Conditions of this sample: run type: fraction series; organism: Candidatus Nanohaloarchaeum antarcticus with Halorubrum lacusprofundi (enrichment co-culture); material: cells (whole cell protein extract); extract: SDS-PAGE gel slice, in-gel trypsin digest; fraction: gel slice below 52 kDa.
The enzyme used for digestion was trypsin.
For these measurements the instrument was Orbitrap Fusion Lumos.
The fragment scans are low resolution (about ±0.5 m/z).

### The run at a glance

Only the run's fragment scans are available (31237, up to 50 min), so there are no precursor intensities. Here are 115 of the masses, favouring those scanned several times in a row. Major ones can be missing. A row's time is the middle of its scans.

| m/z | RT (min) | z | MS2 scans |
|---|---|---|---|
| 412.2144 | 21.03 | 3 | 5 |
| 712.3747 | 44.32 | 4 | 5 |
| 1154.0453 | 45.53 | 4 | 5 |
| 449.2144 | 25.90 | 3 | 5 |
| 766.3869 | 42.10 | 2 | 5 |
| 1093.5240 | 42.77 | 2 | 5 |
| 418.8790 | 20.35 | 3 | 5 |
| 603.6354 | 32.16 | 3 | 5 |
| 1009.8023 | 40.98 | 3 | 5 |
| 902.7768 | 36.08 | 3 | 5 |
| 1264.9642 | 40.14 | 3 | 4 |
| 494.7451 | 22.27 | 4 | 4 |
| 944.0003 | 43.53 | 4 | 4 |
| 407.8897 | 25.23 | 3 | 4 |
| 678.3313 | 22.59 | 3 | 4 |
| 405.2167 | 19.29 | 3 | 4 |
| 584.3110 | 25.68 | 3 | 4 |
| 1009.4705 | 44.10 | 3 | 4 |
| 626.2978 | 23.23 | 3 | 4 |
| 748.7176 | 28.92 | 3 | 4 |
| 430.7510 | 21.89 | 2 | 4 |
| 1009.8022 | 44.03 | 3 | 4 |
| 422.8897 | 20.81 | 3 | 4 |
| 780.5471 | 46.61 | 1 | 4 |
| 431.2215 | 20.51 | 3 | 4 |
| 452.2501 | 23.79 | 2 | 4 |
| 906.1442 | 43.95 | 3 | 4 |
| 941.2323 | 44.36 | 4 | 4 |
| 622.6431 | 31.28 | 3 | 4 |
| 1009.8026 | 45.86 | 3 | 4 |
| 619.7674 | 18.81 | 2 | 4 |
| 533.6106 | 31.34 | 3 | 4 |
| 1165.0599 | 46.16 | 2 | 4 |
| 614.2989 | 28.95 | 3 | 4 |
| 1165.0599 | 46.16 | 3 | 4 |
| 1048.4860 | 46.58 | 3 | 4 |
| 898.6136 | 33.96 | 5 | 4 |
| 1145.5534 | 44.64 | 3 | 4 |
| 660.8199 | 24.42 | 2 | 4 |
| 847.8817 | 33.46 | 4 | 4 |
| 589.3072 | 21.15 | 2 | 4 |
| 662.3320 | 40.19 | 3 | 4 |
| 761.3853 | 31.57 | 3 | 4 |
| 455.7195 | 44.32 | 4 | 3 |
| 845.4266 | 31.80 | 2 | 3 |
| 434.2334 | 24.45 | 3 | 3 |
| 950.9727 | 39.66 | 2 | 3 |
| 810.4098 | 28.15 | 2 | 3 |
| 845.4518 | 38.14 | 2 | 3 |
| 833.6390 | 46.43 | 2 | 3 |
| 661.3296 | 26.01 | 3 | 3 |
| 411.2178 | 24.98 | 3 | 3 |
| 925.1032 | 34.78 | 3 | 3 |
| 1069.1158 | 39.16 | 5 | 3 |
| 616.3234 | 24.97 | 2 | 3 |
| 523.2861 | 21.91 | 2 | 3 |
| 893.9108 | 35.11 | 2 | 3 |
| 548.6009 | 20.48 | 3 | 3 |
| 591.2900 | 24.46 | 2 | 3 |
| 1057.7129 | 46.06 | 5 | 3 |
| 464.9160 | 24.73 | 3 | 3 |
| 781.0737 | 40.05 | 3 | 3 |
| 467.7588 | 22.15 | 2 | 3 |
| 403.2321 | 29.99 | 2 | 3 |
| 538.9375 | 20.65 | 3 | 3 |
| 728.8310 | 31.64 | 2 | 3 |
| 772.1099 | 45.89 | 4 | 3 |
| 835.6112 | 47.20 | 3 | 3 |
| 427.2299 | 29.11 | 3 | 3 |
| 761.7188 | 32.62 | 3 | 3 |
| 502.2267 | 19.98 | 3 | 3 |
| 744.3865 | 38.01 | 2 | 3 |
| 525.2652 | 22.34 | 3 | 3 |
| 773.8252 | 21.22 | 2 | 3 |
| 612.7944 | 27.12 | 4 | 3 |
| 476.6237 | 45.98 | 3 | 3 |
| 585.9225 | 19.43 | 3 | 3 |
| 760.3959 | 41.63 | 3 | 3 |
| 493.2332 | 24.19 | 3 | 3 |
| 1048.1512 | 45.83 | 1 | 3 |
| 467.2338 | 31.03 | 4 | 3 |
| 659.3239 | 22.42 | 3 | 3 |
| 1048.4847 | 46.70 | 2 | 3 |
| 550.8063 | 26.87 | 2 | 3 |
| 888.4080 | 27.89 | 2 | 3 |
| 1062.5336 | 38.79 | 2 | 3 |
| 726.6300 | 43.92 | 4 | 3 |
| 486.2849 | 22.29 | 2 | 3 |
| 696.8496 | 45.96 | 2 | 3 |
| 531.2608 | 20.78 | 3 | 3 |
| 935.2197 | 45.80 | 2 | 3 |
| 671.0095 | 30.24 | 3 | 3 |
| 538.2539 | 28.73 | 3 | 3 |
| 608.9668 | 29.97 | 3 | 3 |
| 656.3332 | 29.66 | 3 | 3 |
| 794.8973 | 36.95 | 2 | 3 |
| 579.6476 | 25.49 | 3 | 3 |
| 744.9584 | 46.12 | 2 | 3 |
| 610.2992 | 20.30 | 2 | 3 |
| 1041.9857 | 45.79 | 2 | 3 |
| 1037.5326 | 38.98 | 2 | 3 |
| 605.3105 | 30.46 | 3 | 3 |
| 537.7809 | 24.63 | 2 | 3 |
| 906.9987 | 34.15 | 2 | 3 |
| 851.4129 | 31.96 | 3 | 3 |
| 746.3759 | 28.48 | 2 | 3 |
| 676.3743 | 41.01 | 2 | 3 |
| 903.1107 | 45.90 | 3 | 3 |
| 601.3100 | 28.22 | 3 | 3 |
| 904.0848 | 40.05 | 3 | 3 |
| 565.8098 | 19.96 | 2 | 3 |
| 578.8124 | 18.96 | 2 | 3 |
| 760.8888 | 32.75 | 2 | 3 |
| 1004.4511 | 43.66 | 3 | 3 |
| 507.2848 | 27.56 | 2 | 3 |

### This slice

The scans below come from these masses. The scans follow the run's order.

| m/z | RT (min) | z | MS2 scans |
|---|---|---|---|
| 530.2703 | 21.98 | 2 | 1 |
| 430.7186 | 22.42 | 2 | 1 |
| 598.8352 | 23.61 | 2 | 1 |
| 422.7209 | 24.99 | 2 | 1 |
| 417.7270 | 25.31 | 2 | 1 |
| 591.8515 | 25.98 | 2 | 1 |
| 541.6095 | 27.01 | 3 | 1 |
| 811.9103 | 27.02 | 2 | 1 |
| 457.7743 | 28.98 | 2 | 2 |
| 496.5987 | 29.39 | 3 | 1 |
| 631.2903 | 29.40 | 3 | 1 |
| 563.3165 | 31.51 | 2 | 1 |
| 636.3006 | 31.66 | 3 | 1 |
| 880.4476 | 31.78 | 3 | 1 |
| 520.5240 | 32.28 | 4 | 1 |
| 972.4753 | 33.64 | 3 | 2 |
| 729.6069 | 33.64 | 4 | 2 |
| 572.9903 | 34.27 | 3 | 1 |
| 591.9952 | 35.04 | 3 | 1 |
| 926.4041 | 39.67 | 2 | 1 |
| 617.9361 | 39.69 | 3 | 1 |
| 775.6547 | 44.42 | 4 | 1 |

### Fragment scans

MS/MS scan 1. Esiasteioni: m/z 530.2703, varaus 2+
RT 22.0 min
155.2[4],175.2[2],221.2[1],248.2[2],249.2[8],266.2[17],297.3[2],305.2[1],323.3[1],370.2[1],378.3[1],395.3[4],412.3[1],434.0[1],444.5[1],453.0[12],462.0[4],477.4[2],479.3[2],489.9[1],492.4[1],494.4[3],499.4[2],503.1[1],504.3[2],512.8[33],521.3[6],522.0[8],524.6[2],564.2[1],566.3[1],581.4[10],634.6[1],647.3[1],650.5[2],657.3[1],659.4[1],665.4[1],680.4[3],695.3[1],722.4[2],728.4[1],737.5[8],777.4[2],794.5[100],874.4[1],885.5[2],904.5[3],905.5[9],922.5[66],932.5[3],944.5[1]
ID: HQGGVSVGYR
Confidence in the match: almost certain
Fragment annotation:
  395.3 y3
  494.4 y4
  581.4 y5
  680.4 y6
  737.5 y7
  794.5 y8
  922.5 y9
  462.0 y9(2+)
  266.2 b2
  722.4 b8
  477.4 y4-NH3
  904.5 y9-H2O
  905.5 y9-NH3
  453.0 y9-H2O(2+)
  248.2 b2-H2O
  249.2 b2-NH3
  521.3 p-H2O(2+)

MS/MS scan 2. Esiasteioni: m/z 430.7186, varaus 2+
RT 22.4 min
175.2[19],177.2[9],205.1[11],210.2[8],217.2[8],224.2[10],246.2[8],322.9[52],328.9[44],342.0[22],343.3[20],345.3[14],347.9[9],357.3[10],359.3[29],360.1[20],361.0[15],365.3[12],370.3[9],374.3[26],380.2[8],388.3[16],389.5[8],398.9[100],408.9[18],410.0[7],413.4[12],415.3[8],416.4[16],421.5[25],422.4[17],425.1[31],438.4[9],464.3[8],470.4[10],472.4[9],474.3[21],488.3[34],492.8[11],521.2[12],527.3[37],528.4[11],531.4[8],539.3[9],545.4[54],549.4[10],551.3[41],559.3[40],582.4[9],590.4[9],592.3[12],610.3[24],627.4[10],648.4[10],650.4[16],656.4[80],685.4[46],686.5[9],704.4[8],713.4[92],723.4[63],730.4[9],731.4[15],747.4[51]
ID: M[Oxidation]GPAEIAR
Confidence in the match: almost certain
Fragment annotation:
  175.2 y1
  246.2 y2
  359.3 y3
  488.3 y4
  559.3 y5
  656.4 y6
  328.9 y6(2+)
  713.4 y7
  357.3 y7(2+)
  205.1 b2
  177.2 a2

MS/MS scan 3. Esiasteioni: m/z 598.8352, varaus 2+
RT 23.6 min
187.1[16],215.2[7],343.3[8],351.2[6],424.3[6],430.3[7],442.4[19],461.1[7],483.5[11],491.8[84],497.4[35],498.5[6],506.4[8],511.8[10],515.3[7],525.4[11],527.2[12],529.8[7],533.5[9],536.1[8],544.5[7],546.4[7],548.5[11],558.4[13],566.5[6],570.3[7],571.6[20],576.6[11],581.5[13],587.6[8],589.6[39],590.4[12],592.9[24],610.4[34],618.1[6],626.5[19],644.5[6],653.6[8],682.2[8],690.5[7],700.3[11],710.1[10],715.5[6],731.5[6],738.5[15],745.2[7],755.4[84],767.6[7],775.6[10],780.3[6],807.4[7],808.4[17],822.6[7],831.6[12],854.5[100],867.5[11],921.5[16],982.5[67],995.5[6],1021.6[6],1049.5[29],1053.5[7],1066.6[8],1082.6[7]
ID: TLKVEEPQPR
Confidence in the match: almost certain
Fragment annotation:
  497.4 y4
  626.5 y5
  755.4 y6
  854.5 y7
  982.5 y8
  491.8 y8(2+)
  548.5 y9(2+)
  215.2 b2
  343.3 b3
  442.4 b4
  700.3 b6
  511.8 b9(2+)
  424.3 b4-H2O
  187.1 a2
  589.6 p-H2O(2+)
  498.5 y4 13C

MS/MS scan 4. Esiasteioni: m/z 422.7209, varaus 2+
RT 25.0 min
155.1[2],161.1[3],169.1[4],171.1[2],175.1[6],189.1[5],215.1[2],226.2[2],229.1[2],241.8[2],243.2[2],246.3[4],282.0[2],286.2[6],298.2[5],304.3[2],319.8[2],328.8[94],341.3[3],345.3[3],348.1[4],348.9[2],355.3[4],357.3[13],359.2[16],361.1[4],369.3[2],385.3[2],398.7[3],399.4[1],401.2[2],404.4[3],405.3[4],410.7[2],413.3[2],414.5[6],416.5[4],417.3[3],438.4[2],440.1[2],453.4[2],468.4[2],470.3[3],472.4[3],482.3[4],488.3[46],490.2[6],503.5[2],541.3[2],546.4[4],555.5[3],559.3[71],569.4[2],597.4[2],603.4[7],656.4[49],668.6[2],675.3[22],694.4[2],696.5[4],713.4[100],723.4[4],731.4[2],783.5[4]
Relative to scan 2, this peptide measures about 16.00 Da lighter. Shared peaks include that scan's y1, y2, y3, y4, y5, y6, y6(2+) and y7. Moved by the same mass: that scan's b2 to 189.1.
ID: MGPAEIAR
Confidence in the match: almost certain
Fragment annotation:
  175.1 y1
  246.3 y2
  359.2 y3
  488.3 y4
  559.3 y5
  656.4 y6
  328.8 y6(2+)
  713.4 y7
  189.1 b2
  286.2 b3
  341.3 y3-H2O
  470.3 y4-H2O
  696.5 y7-NH3
  171.1 b2-H2O
  161.1 a2
  357.3 y7(2+) or b4

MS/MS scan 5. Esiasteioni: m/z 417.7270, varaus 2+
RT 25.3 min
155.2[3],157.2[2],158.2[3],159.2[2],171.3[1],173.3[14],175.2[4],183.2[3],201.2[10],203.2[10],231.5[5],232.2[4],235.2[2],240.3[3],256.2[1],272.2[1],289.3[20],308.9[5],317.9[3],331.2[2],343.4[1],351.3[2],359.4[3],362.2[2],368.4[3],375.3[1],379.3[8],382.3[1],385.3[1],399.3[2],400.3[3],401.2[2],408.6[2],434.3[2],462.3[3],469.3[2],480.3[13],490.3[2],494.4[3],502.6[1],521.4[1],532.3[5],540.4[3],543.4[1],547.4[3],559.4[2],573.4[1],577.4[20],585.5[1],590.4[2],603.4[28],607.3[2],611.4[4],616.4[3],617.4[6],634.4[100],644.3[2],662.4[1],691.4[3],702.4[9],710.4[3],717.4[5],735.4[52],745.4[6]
ID: VTGPTFGR
Confidence in the match: almost certain
Fragment annotation:
  175.2 y1
  379.3 y3
  480.3 y4
  577.4 y5
  289.3 y5(2+)
  634.4 y6
  317.9 y6(2+)
  735.4 y7
  368.4 y7(2+)
  201.2 b2
  603.4 b6
  158.2 y1-NH3
  462.3 y4-H2O
  616.4 y6-H2O
  617.4 y6-NH3
  717.4 y7-H2O
  183.2 b2-H2O
  240.3 b3-H2O
  173.3 a2

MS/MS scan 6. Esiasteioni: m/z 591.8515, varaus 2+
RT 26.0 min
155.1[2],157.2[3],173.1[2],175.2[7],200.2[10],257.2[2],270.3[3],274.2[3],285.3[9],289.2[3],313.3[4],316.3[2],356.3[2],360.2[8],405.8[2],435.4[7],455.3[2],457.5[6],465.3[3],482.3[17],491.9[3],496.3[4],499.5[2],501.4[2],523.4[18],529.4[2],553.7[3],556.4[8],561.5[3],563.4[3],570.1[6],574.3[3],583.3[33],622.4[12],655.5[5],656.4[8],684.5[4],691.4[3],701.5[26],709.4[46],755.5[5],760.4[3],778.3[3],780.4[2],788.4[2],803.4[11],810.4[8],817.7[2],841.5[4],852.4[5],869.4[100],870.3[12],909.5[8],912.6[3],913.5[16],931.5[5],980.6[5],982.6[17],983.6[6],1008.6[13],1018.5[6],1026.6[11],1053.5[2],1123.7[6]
ID: RLPDTQVVVR
Confidence in the match: almost certain
Fragment annotation:
  175.2 y1
  274.2 y2
  701.5 y6
  913.5 y8
  1026.6 y9
  270.3 b2
  482.3 b4
  810.4 b7
  909.5 b8
  1008.6 b9
  157.2 y1-H2O
  257.2 y2-NH3
  465.3 b4-NH3
  980.6 a9

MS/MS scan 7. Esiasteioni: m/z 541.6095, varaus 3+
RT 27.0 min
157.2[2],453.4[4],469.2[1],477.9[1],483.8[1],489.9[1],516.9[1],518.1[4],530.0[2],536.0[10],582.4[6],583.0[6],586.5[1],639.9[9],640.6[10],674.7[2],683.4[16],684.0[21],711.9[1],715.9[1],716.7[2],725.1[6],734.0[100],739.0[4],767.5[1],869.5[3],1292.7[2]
ID: GVTSDEEYRGQLLR
Confidence in the match: almost certain
Fragment annotation:
  586.5 y5
  453.4 y7(2+)
  518.1 y8(2+)
  582.4 y9(2+)
  639.9 y10(2+)
  683.4 y11(2+)
  734.0 y12(2+)
  536.0 p-H2O(3+)

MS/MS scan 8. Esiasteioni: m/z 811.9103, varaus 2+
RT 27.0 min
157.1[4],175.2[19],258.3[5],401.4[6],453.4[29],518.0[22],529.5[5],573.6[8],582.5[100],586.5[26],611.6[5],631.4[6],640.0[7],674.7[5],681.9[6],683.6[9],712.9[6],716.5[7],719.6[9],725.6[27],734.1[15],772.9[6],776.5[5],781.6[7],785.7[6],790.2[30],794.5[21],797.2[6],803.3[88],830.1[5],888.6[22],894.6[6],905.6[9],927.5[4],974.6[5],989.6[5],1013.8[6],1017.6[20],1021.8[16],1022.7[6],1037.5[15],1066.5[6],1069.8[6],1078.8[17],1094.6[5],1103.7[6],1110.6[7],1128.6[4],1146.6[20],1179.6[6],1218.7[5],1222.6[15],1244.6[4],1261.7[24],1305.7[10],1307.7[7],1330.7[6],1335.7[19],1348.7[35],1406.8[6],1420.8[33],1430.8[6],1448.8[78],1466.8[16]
The same neutral mass as scan 7, in a different charge state and at about the same time. Recurring here: that scan's y5, y7(2+), y8(2+), y9(2+), y10(2+), y11(2+) and y12(2+).
ID: GVTSDEEYRGQLLR
Confidence in the match: almost certain
Fragment annotation:
  175.2 y1
  401.4 y3
  529.5 y4
  586.5 y5
  905.6 y7
  453.4 y7(2+)
  518.0 y8(2+)
  582.5 y9(2+)
  640.0 y10(2+)
  683.6 y11(2+)
  1466.8 y12
  734.1 y12(2+)
  258.3 b3
  1037.5 b9
  1094.6 b10
  1222.6 b11
  1335.7 b12
  1448.8 b13
  888.6 y7-NH3
  1017.6 y8-NH3
  1146.6 y9-NH3
  1261.7 y10-NH3
  1348.7 y11-NH3
  1430.8 b13-H2O
  1066.5 a10
  1307.7 a12
  1420.8 a13
  803.3 p-H2O(2+)

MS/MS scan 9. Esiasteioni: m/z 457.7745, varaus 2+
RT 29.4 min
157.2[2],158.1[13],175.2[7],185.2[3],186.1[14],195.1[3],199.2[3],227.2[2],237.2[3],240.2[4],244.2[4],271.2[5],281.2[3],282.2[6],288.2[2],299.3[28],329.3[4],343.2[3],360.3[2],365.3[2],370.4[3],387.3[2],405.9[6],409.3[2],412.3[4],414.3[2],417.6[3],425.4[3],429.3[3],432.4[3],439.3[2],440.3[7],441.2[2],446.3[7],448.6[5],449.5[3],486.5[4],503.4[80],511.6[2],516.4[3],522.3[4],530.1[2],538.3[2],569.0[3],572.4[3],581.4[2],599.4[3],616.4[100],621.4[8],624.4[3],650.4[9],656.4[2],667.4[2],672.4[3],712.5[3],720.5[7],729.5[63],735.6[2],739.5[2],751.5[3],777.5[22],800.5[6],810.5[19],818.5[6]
ID: NALLGGTIR
Confidence in the match: almost certain
Fragment annotation:
  175.2 y1
  288.2 y2
  446.3 y4
  503.4 y5
  616.4 y6
  729.5 y7
  800.5 y8
  186.1 b2
  299.3 b3
  412.3 b4
  157.2 y1-H2O
  429.3 y4-NH3
  281.2 b3-H2O
  282.2 b3-NH3
  158.1 a2 or y1-NH3

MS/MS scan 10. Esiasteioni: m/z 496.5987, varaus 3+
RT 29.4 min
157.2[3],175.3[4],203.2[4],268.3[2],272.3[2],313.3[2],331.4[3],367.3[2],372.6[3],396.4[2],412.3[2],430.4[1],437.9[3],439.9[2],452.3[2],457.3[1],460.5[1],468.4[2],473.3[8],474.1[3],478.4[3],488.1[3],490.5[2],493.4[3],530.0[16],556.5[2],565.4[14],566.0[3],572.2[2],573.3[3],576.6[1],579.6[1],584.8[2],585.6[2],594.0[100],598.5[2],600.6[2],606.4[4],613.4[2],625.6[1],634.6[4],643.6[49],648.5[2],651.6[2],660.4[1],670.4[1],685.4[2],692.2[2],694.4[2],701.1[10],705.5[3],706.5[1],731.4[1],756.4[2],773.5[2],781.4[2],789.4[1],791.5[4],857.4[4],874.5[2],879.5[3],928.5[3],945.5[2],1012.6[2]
ID: SDVGALATAEIERR
Confidence in the match: almost certain
Fragment annotation:
  331.4 y2
  573.3 y4
  874.5 y7
  437.9 y7(2+)
  473.3 y8(2+)
  530.0 y9(2+)
  565.4 y10(2+)
  594.0 y11(2+)
  643.6 y12(2+)
  701.1 y13(2+)
  203.2 b2
  157.2 y1-H2O
  685.4 y5-NH3
  756.4 y6-NH3
  634.6 y12-H2O(2+)

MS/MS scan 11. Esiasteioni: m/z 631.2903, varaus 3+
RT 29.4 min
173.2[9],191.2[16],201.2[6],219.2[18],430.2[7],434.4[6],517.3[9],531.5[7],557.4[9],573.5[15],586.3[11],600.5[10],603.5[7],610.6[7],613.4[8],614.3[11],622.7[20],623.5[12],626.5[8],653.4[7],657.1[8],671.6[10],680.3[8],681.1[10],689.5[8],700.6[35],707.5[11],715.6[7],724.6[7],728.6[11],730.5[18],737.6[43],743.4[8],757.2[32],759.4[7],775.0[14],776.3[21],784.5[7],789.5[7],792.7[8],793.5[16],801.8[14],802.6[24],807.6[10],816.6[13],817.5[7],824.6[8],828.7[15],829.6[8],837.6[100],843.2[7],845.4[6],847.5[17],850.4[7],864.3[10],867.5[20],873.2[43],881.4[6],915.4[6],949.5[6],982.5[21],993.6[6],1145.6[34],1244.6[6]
ID: FAAENDVYDHVNGLGDR
Confidence in the match: almost certain
Fragment annotation:
  517.3 y5
  730.5 y7
  867.5 y8
  434.4 y8(2+)
  982.5 y9
  1145.6 y10
  573.5 y10(2+)
  1244.6 y11
  680.3 y12(2+)
  737.6 y13(2+)
  837.6 y15(2+)
  873.2 y16(2+)
  219.2 b2
  613.4 y6-H2O
  201.2 b2-H2O
  191.2 a2
  801.8 y14(2+) or b15(2+)

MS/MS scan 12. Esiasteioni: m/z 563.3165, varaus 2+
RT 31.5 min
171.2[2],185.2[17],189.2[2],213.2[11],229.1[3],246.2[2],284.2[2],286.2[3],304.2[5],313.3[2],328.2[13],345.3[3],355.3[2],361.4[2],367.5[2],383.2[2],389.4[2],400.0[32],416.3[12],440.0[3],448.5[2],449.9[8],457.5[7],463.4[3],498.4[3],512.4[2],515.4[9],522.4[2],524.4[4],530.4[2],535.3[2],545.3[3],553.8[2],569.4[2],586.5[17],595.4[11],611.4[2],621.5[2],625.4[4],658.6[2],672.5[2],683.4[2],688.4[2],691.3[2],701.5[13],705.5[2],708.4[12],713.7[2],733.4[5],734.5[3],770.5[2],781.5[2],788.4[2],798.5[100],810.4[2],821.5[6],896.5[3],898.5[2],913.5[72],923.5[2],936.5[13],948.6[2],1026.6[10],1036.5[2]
ID: VLDPDAVAGLR
Confidence in the match: almost certain
Fragment annotation:
  345.3 y3
  416.3 y4
  515.4 y5
  586.5 y6
  701.5 y7
  798.5 y8
  400.0 y8(2+)
  913.5 y9
  457.5 y9(2+)
  1026.6 y10
  213.2 b2
  328.2 b3
  611.4 b6
  498.4 y5-NH3
  683.4 y7-H2O
  896.5 y9-NH3
  185.2 a2
  512.4 a5

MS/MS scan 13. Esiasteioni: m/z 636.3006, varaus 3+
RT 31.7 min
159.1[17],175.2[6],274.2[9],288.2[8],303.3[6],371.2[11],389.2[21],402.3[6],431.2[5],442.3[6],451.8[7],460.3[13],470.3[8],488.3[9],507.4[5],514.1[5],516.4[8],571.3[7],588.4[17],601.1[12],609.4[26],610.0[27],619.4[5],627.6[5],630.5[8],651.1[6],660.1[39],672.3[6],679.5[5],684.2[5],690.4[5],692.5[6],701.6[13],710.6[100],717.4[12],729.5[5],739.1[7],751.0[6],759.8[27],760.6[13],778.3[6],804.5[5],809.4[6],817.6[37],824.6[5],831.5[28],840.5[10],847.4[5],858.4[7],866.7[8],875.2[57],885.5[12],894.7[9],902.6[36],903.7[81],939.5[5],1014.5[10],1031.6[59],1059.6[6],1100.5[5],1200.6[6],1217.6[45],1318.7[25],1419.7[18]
ID: TGDDVTTWEANEWVKR
Confidence in the match: almost certain
Fragment annotation:
  175.2 y1
  303.3 y2
  402.3 y3
  588.4 y4
  717.4 y5
  831.5 y6
  902.6 y7
  451.8 y7(2+)
  1031.6 y8
  516.4 y8(2+)
  1217.6 y9
  609.4 y9(2+)
  1318.7 y10
  660.1 y10(2+)
  1419.7 y11
  710.6 y11(2+)
  759.8 y12(2+)
  817.6 y13(2+)
  875.2 y14(2+)
  903.7 y15(2+)
  274.2 b3
  389.2 b4
  488.3 b5
  690.4 b7
  885.5 y7-NH3
  1014.5 y8-NH3
  507.4 y8-H2O(2+)
  1200.6 y9-NH3
  701.6 y11-H2O(2+)
  751.0 y12-H2O(2+)
  894.7 y15-H2O(2+)
  371.2 b4-H2O
  470.3 b5-H2O
  672.3 b7-H2O
  460.3 a5
  630.5 p-H2O(3+)

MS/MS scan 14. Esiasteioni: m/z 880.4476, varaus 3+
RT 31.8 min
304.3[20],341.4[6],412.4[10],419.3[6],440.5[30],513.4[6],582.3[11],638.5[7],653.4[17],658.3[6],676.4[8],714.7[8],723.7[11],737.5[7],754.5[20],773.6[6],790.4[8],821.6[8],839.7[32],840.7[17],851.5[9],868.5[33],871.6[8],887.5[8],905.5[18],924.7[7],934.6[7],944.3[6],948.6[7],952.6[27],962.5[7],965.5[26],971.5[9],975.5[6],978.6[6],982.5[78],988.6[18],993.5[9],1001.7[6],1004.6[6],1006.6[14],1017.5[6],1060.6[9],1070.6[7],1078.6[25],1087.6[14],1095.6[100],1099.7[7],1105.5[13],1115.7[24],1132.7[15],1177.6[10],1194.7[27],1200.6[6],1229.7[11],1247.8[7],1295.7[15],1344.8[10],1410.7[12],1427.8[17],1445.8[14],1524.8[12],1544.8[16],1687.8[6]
ID: no reliable match

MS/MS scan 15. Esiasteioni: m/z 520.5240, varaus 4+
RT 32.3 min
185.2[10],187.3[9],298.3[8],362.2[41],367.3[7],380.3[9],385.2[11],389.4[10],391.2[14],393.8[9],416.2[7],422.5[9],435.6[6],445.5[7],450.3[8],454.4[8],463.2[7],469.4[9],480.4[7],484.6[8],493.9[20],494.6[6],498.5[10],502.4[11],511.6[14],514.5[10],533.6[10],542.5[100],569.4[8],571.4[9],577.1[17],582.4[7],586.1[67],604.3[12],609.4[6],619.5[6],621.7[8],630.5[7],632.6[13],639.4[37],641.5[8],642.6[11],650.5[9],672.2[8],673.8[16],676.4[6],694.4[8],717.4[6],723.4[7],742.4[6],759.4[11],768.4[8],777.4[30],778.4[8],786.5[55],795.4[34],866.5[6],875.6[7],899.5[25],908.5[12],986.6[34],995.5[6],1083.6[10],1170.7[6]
ID: WKDYTTISPSLFGQHVAK at M+1
Confidence in the match: almost certain
Fragment annotation:
  454.4 y4
  582.4 y5
  639.4 y6
  786.5 y7
  393.8 y7(2+)
  899.5 y8
  450.3 y8(2+)
  986.6 y9
  493.9 y9(2+)
  1083.6 y10
  542.5 y10(2+)
  362.2 y10(3+)
  1170.7 y11
  586.1 y11(2+)
  391.2 y11(3+)
  642.6 y12(2+)
  694.4 b5
  795.4 b6
  908.5 b7
  995.5 b8
  498.5 b8(2+)
  768.4 y7-H2O
  577.1 y11-H2O(2+)
  676.4 b5-H2O
  777.4 b6-H2O

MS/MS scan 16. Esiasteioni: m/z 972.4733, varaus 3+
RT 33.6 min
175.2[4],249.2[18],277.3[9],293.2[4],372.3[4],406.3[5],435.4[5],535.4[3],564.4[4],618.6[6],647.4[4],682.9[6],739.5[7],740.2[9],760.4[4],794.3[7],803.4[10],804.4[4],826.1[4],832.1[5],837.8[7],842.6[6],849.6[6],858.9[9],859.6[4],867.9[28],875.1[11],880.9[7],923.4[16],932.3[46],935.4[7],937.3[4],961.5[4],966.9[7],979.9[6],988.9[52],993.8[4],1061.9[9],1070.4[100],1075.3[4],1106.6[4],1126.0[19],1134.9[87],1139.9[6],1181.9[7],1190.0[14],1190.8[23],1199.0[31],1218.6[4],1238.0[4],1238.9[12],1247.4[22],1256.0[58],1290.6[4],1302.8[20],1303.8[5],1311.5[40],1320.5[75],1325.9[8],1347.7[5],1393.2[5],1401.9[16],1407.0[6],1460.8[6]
ID: LYENQEYIEQKLEEQEREEIFR
Confidence in the match: almost certain
Fragment annotation:
  175.2 y1
  435.4 y3
  564.4 y4
  849.6 y6
  1106.6 y8
  682.9 y10(2+)
  739.5 y11(2+)
  803.4 y12(2+)
  867.9 y13(2+)
  932.3 y14(2+)
  988.9 y15(2+)
  1070.4 y16(2+)
  1134.9 y17(2+)
  1199.0 y18(2+)
  1256.0 y19(2+)
  1320.5 y20(2+)
  1401.9 y21(2+)
  277.3 b2
  406.3 b3
  961.5 y7-NH3
  1218.6 y9-NH3
  1347.7 y10-NH3
  1247.4 y19-NH3(2+)
  760.4 b6-NH3
  249.2 a2
  858.9 y13-H2O(2+) or y13-NH3(2+)
  1126.0 y17-H2O(2+) or y17-NH3(2+)
  1190.0 y18-H2O(2+) or y18-NH3(2+)

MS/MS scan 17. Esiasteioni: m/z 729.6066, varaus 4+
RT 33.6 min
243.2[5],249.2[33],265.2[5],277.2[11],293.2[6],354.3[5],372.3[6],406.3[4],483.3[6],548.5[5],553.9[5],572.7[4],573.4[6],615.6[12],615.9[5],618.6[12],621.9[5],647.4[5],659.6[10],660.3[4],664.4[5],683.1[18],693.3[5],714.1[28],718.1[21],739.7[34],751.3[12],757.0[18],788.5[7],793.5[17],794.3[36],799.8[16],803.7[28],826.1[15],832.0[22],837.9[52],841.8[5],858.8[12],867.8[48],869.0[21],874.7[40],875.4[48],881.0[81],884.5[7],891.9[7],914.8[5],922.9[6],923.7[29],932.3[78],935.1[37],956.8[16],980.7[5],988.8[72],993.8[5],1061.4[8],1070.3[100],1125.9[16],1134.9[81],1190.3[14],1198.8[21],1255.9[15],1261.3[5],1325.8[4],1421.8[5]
Same neutral mass as scan 16, in a different charge state and at about the same time. The peaks in common include scan 16's y12(2+), y13(2+), y14(2+), y15(2+), y16(2+), y17(2+), y18(2+) and y19(2+).
ID: LYENQEYIEQKLEEQEREEIFR
Confidence in the match: almost certain
Fragment annotation:
  693.3 y5
  553.9 y8(2+)
  618.6 y9(2+)
  683.1 y10(2+)
  739.7 y11(2+)
  803.7 y12(2+)
  867.8 y13(2+)
  932.3 y14(2+)
  621.9 y14(3+)
  988.8 y15(2+)
  659.6 y15(3+)
  1070.3 y16(2+)
  714.1 y16(3+)
  1134.9 y17(2+)
  757.0 y17(3+)
  1198.8 y18(2+)
  799.8 y18(3+)
  1255.9 y19(2+)
  935.1 y21(3+)
  277.2 b2
  406.3 b3
  249.2 a2
  1125.9 y17-H2O(2+) or y17-NH3(2+)

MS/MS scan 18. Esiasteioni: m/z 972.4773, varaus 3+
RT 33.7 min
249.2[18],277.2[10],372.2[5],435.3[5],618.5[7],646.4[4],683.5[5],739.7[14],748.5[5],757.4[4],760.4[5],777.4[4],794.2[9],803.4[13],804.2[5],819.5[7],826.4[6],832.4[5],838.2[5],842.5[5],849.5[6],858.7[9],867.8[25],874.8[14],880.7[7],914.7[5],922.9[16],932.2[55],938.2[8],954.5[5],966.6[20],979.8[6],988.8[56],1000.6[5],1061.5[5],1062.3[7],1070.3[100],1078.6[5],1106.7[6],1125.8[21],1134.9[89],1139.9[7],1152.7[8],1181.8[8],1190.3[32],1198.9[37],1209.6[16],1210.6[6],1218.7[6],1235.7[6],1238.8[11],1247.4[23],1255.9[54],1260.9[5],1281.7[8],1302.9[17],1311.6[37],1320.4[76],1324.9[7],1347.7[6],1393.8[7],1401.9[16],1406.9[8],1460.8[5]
The same precursor as scan 16 and at about the same time. The peaks in common include scan 16's y14(2+), y15(2+), y16(2+), y17(2+), y18(2+), y19(2+), y20(2+) and y21(2+).
ID: LYENQEYIEQKLEEQEREEIFR
Confidence in the match: almost certain
Fragment annotation:
  435.3 y3
  849.5 y6
  1106.7 y8
  1235.7 y9
  618.5 y9(2+)
  739.7 y11(2+)
  803.4 y12(2+)
  867.8 y13(2+)
  932.2 y14(2+)
  988.8 y15(2+)
  1070.3 y16(2+)
  1134.9 y17(2+)
  1198.9 y18(2+)
  1255.9 y19(2+)
  1320.4 y20(2+)
  1401.9 y21(2+)
  277.2 b2
  777.4 b6
  1218.7 y9-NH3
  1347.7 y10-NH3
  858.7 y13-H2O(2+)
  922.9 y14-H2O(2+)
  1125.8 y17-H2O(2+)
  760.4 b6-NH3
  249.2 a2
  874.8 y20-H2O(3+) or y20-NH3(3+)
  966.6 p-H2O(3+)

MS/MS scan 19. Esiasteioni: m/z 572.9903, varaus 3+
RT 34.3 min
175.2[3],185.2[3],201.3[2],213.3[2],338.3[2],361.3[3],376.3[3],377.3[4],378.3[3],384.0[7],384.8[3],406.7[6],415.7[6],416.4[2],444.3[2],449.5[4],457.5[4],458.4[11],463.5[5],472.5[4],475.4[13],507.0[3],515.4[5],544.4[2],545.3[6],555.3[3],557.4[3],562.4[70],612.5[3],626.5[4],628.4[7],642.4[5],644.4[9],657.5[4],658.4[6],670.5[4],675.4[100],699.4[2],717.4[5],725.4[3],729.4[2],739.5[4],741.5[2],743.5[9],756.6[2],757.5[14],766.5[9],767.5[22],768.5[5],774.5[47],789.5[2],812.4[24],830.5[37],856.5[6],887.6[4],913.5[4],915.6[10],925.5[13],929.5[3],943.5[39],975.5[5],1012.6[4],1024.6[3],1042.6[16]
ID: SVKEAIDSLVLSNSVR
Confidence in the match: almost certain
Fragment annotation:
  175.2 y1
  361.3 y3
  475.4 y4
  562.4 y5
  675.4 y6
  338.3 y6(2+)
  774.5 y7
  887.6 y8
  515.4 b5
  628.4 b6
  743.5 b7
  830.5 b8
  943.5 b9
  472.5 b9(2+)
  1042.6 b10
  657.5 y6-H2O
  658.4 y6-NH3
  725.4 b7-H2O
  812.4 b8-H2O
  925.5 b9-H2O
  1024.6 b10-H2O
  915.6 a9

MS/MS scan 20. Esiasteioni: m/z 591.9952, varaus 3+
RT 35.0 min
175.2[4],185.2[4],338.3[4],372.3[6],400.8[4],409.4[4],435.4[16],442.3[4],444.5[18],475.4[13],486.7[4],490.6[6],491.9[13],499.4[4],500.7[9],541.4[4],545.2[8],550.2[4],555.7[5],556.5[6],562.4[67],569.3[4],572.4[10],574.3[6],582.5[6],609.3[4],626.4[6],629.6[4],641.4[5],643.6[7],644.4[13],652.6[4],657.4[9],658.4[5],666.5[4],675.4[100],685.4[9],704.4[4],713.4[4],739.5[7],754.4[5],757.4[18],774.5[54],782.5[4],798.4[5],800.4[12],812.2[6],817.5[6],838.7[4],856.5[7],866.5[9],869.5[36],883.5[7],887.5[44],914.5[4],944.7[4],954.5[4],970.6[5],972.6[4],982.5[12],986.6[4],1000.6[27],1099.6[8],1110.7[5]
ID: [Carbamidomethyl]-SVKEAIDSLVLSNSVR
Confidence in the match: about even
Other candidates: SVK[Carbamidomethyl]EAIDSLVLSNSVR - less likely; SVKE[Carbamidomethyl]AIDSLVLSNSVR - less likely
Positional isomers that this scan does not fully resolve.
Fragment annotation (top candidate):
  175.2 y1
  475.4 y4
  562.4 y5
  675.4 y6
  338.3 y6(2+)
  774.5 y7
  372.3 b3
  572.4 b5
  685.4 b6
  400.8 b7(2+)
  1000.6 b9
  500.7 b9(2+)
  1099.6 b10
  782.5 b7-H2O
  869.5 b8-H2O
  982.5 b9-H2O
  491.9 b9-H2O(2+)
  435.4 b8-H2O(2+) or y8-H2O(2+)
  444.5 y8(2+) or b8(2+)
  657.4 y6-H2O or a6
  800.4 b7 or b15(2+)
  887.5 b8 or y8

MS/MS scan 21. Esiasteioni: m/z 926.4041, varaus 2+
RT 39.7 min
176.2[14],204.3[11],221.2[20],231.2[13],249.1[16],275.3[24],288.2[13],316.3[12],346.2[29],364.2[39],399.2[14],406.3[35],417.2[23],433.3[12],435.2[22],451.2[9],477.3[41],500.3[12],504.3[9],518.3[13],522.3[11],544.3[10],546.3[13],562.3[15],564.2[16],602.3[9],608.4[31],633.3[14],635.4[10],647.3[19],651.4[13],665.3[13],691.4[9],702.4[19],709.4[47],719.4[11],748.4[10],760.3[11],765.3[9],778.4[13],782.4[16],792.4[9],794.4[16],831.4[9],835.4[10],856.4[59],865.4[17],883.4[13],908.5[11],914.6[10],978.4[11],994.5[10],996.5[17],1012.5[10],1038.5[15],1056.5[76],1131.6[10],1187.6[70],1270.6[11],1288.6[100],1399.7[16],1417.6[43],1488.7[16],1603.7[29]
ID: FTDAETMEAFTMAMAGK
Confidence in the match: almost certain
Fragment annotation:
  204.3 y2
  275.3 y3
  406.3 y4
  477.3 y5
  608.4 y6
  709.4 y7
  856.4 y8
  1056.5 y10
  1187.6 y11
  1288.6 y12
  1417.6 y13
  1488.7 y14
  1603.7 y15
  249.1 b2
  364.2 b3
  435.2 b4
  564.2 b5
  665.3 b6
  996.5 b9
  691.4 y7-H2O
  1038.5 y10-H2O
  1399.7 y13-H2O
  231.2 b2-H2O
  346.2 b3-H2O
  417.2 b4-H2O
  546.3 b5-H2O
  647.3 b6-H2O
  778.4 b7-H2O
  978.4 b9-H2O
  221.2 a2

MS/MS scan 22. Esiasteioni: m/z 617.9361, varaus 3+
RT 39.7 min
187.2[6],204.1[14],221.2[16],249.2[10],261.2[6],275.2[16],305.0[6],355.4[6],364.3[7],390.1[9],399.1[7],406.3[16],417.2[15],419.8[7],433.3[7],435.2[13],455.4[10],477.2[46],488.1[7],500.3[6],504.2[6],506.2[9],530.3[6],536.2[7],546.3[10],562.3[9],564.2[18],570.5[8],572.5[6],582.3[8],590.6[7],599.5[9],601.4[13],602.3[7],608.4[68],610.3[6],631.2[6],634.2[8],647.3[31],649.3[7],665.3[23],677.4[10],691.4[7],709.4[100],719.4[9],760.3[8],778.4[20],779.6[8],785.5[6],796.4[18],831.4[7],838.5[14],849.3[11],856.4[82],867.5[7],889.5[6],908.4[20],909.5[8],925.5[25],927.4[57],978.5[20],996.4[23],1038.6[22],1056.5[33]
Same neutral mass as scan 21, at another charge and at about the same time. The peaks in common include that scan's y2, y3, y4, y5, y6, y7, y8 and y10.
ID: FTDAETMEAFTMAMAGK
Confidence in the match: almost certain
Fragment annotation:
  204.1 y2
  275.2 y3
  406.3 y4
  477.2 y5
  608.4 y6
  709.4 y7
  355.4 y7(2+)
  856.4 y8
  927.4 y9
  1056.5 y10
  249.2 b2
  364.3 b3
  435.2 b4
  564.2 b5
  665.3 b6
  796.4 b7
  925.5 b8
  996.4 b9
  572.5 b10(2+)
  187.2 y2-NH3
  691.4 y7-H2O
  838.5 y8-H2O
  419.8 y8-H2O(2+)
  455.4 y9-H2O(2+)
  417.2 b4-H2O
  546.3 b5-H2O
  647.3 b6-H2O
  778.4 b7-H2O
  978.5 b9-H2O
  221.2 a2
  779.6 b7-H2O 13C

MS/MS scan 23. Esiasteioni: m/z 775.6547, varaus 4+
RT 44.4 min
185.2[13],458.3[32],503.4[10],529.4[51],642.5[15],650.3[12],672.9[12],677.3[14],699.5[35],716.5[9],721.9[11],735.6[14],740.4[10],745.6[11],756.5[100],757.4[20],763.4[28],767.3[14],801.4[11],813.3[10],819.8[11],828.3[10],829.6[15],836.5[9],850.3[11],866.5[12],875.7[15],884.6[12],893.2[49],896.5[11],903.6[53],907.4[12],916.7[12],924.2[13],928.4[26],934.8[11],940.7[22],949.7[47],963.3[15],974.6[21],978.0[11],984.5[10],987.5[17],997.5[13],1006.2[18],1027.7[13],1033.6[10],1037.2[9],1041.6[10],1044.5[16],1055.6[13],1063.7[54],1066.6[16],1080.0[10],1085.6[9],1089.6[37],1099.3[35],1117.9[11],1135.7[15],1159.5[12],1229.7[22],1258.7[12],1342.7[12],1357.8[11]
ID: GTDTKFISTDFEKGEQLLDAFGGIAGILR
Confidence in the match: almost certain
Fragment annotation:
  458.3 y4
  529.4 y5
  642.5 y6
  699.5 y7
  756.5 y8
  903.6 y9
  974.6 y10
  1089.6 y11
  503.4 b5
  650.3 b6
  763.4 b7
  850.3 b8
  1342.7 b12
  893.2 b16(2+)
  949.7 b17(2+)
  1006.2 b18(2+)
  1063.7 b19(2+)
  1099.3 b20(2+)
  1229.7 b23(2+)
  940.7 b17-H2O(2+)
  757.4 y8 13C

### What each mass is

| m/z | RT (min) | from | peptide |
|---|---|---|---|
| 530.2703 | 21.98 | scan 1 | HQGGVSVGYR |
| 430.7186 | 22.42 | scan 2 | M[Oxidation]GPAEIAR |
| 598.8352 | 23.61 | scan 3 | TLKVEEPQPR |
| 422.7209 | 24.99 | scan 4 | MGPAEIAR |
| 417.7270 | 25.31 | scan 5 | VTGPTFGR |
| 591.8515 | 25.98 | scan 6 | RLPDTQVVVR |
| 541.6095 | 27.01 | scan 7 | GVTSDEEYRGQLLR |
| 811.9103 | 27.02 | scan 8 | GVTSDEEYRGQLLR |
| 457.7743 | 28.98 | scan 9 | NALLGGTIR |
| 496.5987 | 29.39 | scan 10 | SDVGALATAEIERR |
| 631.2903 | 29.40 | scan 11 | FAAENDVYDHVNGLGDR |
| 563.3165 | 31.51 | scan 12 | VLDPDAVAGLR |
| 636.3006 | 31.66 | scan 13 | TGDDVTTWEANEWVKR |
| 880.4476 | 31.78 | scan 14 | unknown |
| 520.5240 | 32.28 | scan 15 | WKDYTTISPSLFGQHVAK at M+1 |
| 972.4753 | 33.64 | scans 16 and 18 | LYENQEYIEQKLEEQEREEIFR |
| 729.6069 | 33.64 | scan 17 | LYENQEYIEQKLEEQEREEIFR |
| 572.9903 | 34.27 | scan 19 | SVKEAIDSLVLSNSVR |
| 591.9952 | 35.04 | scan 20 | [Carbamidomethyl]-SVKEAIDSLVLSNSVR (only a guess) |
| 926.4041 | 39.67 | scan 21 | FTDAETMEAFTMAMAGK |
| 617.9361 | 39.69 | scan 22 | FTDAETMEAFTMAMAGK |
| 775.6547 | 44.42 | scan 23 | GTDTKFISTDFEKGEQLLDAFGGIAGILR |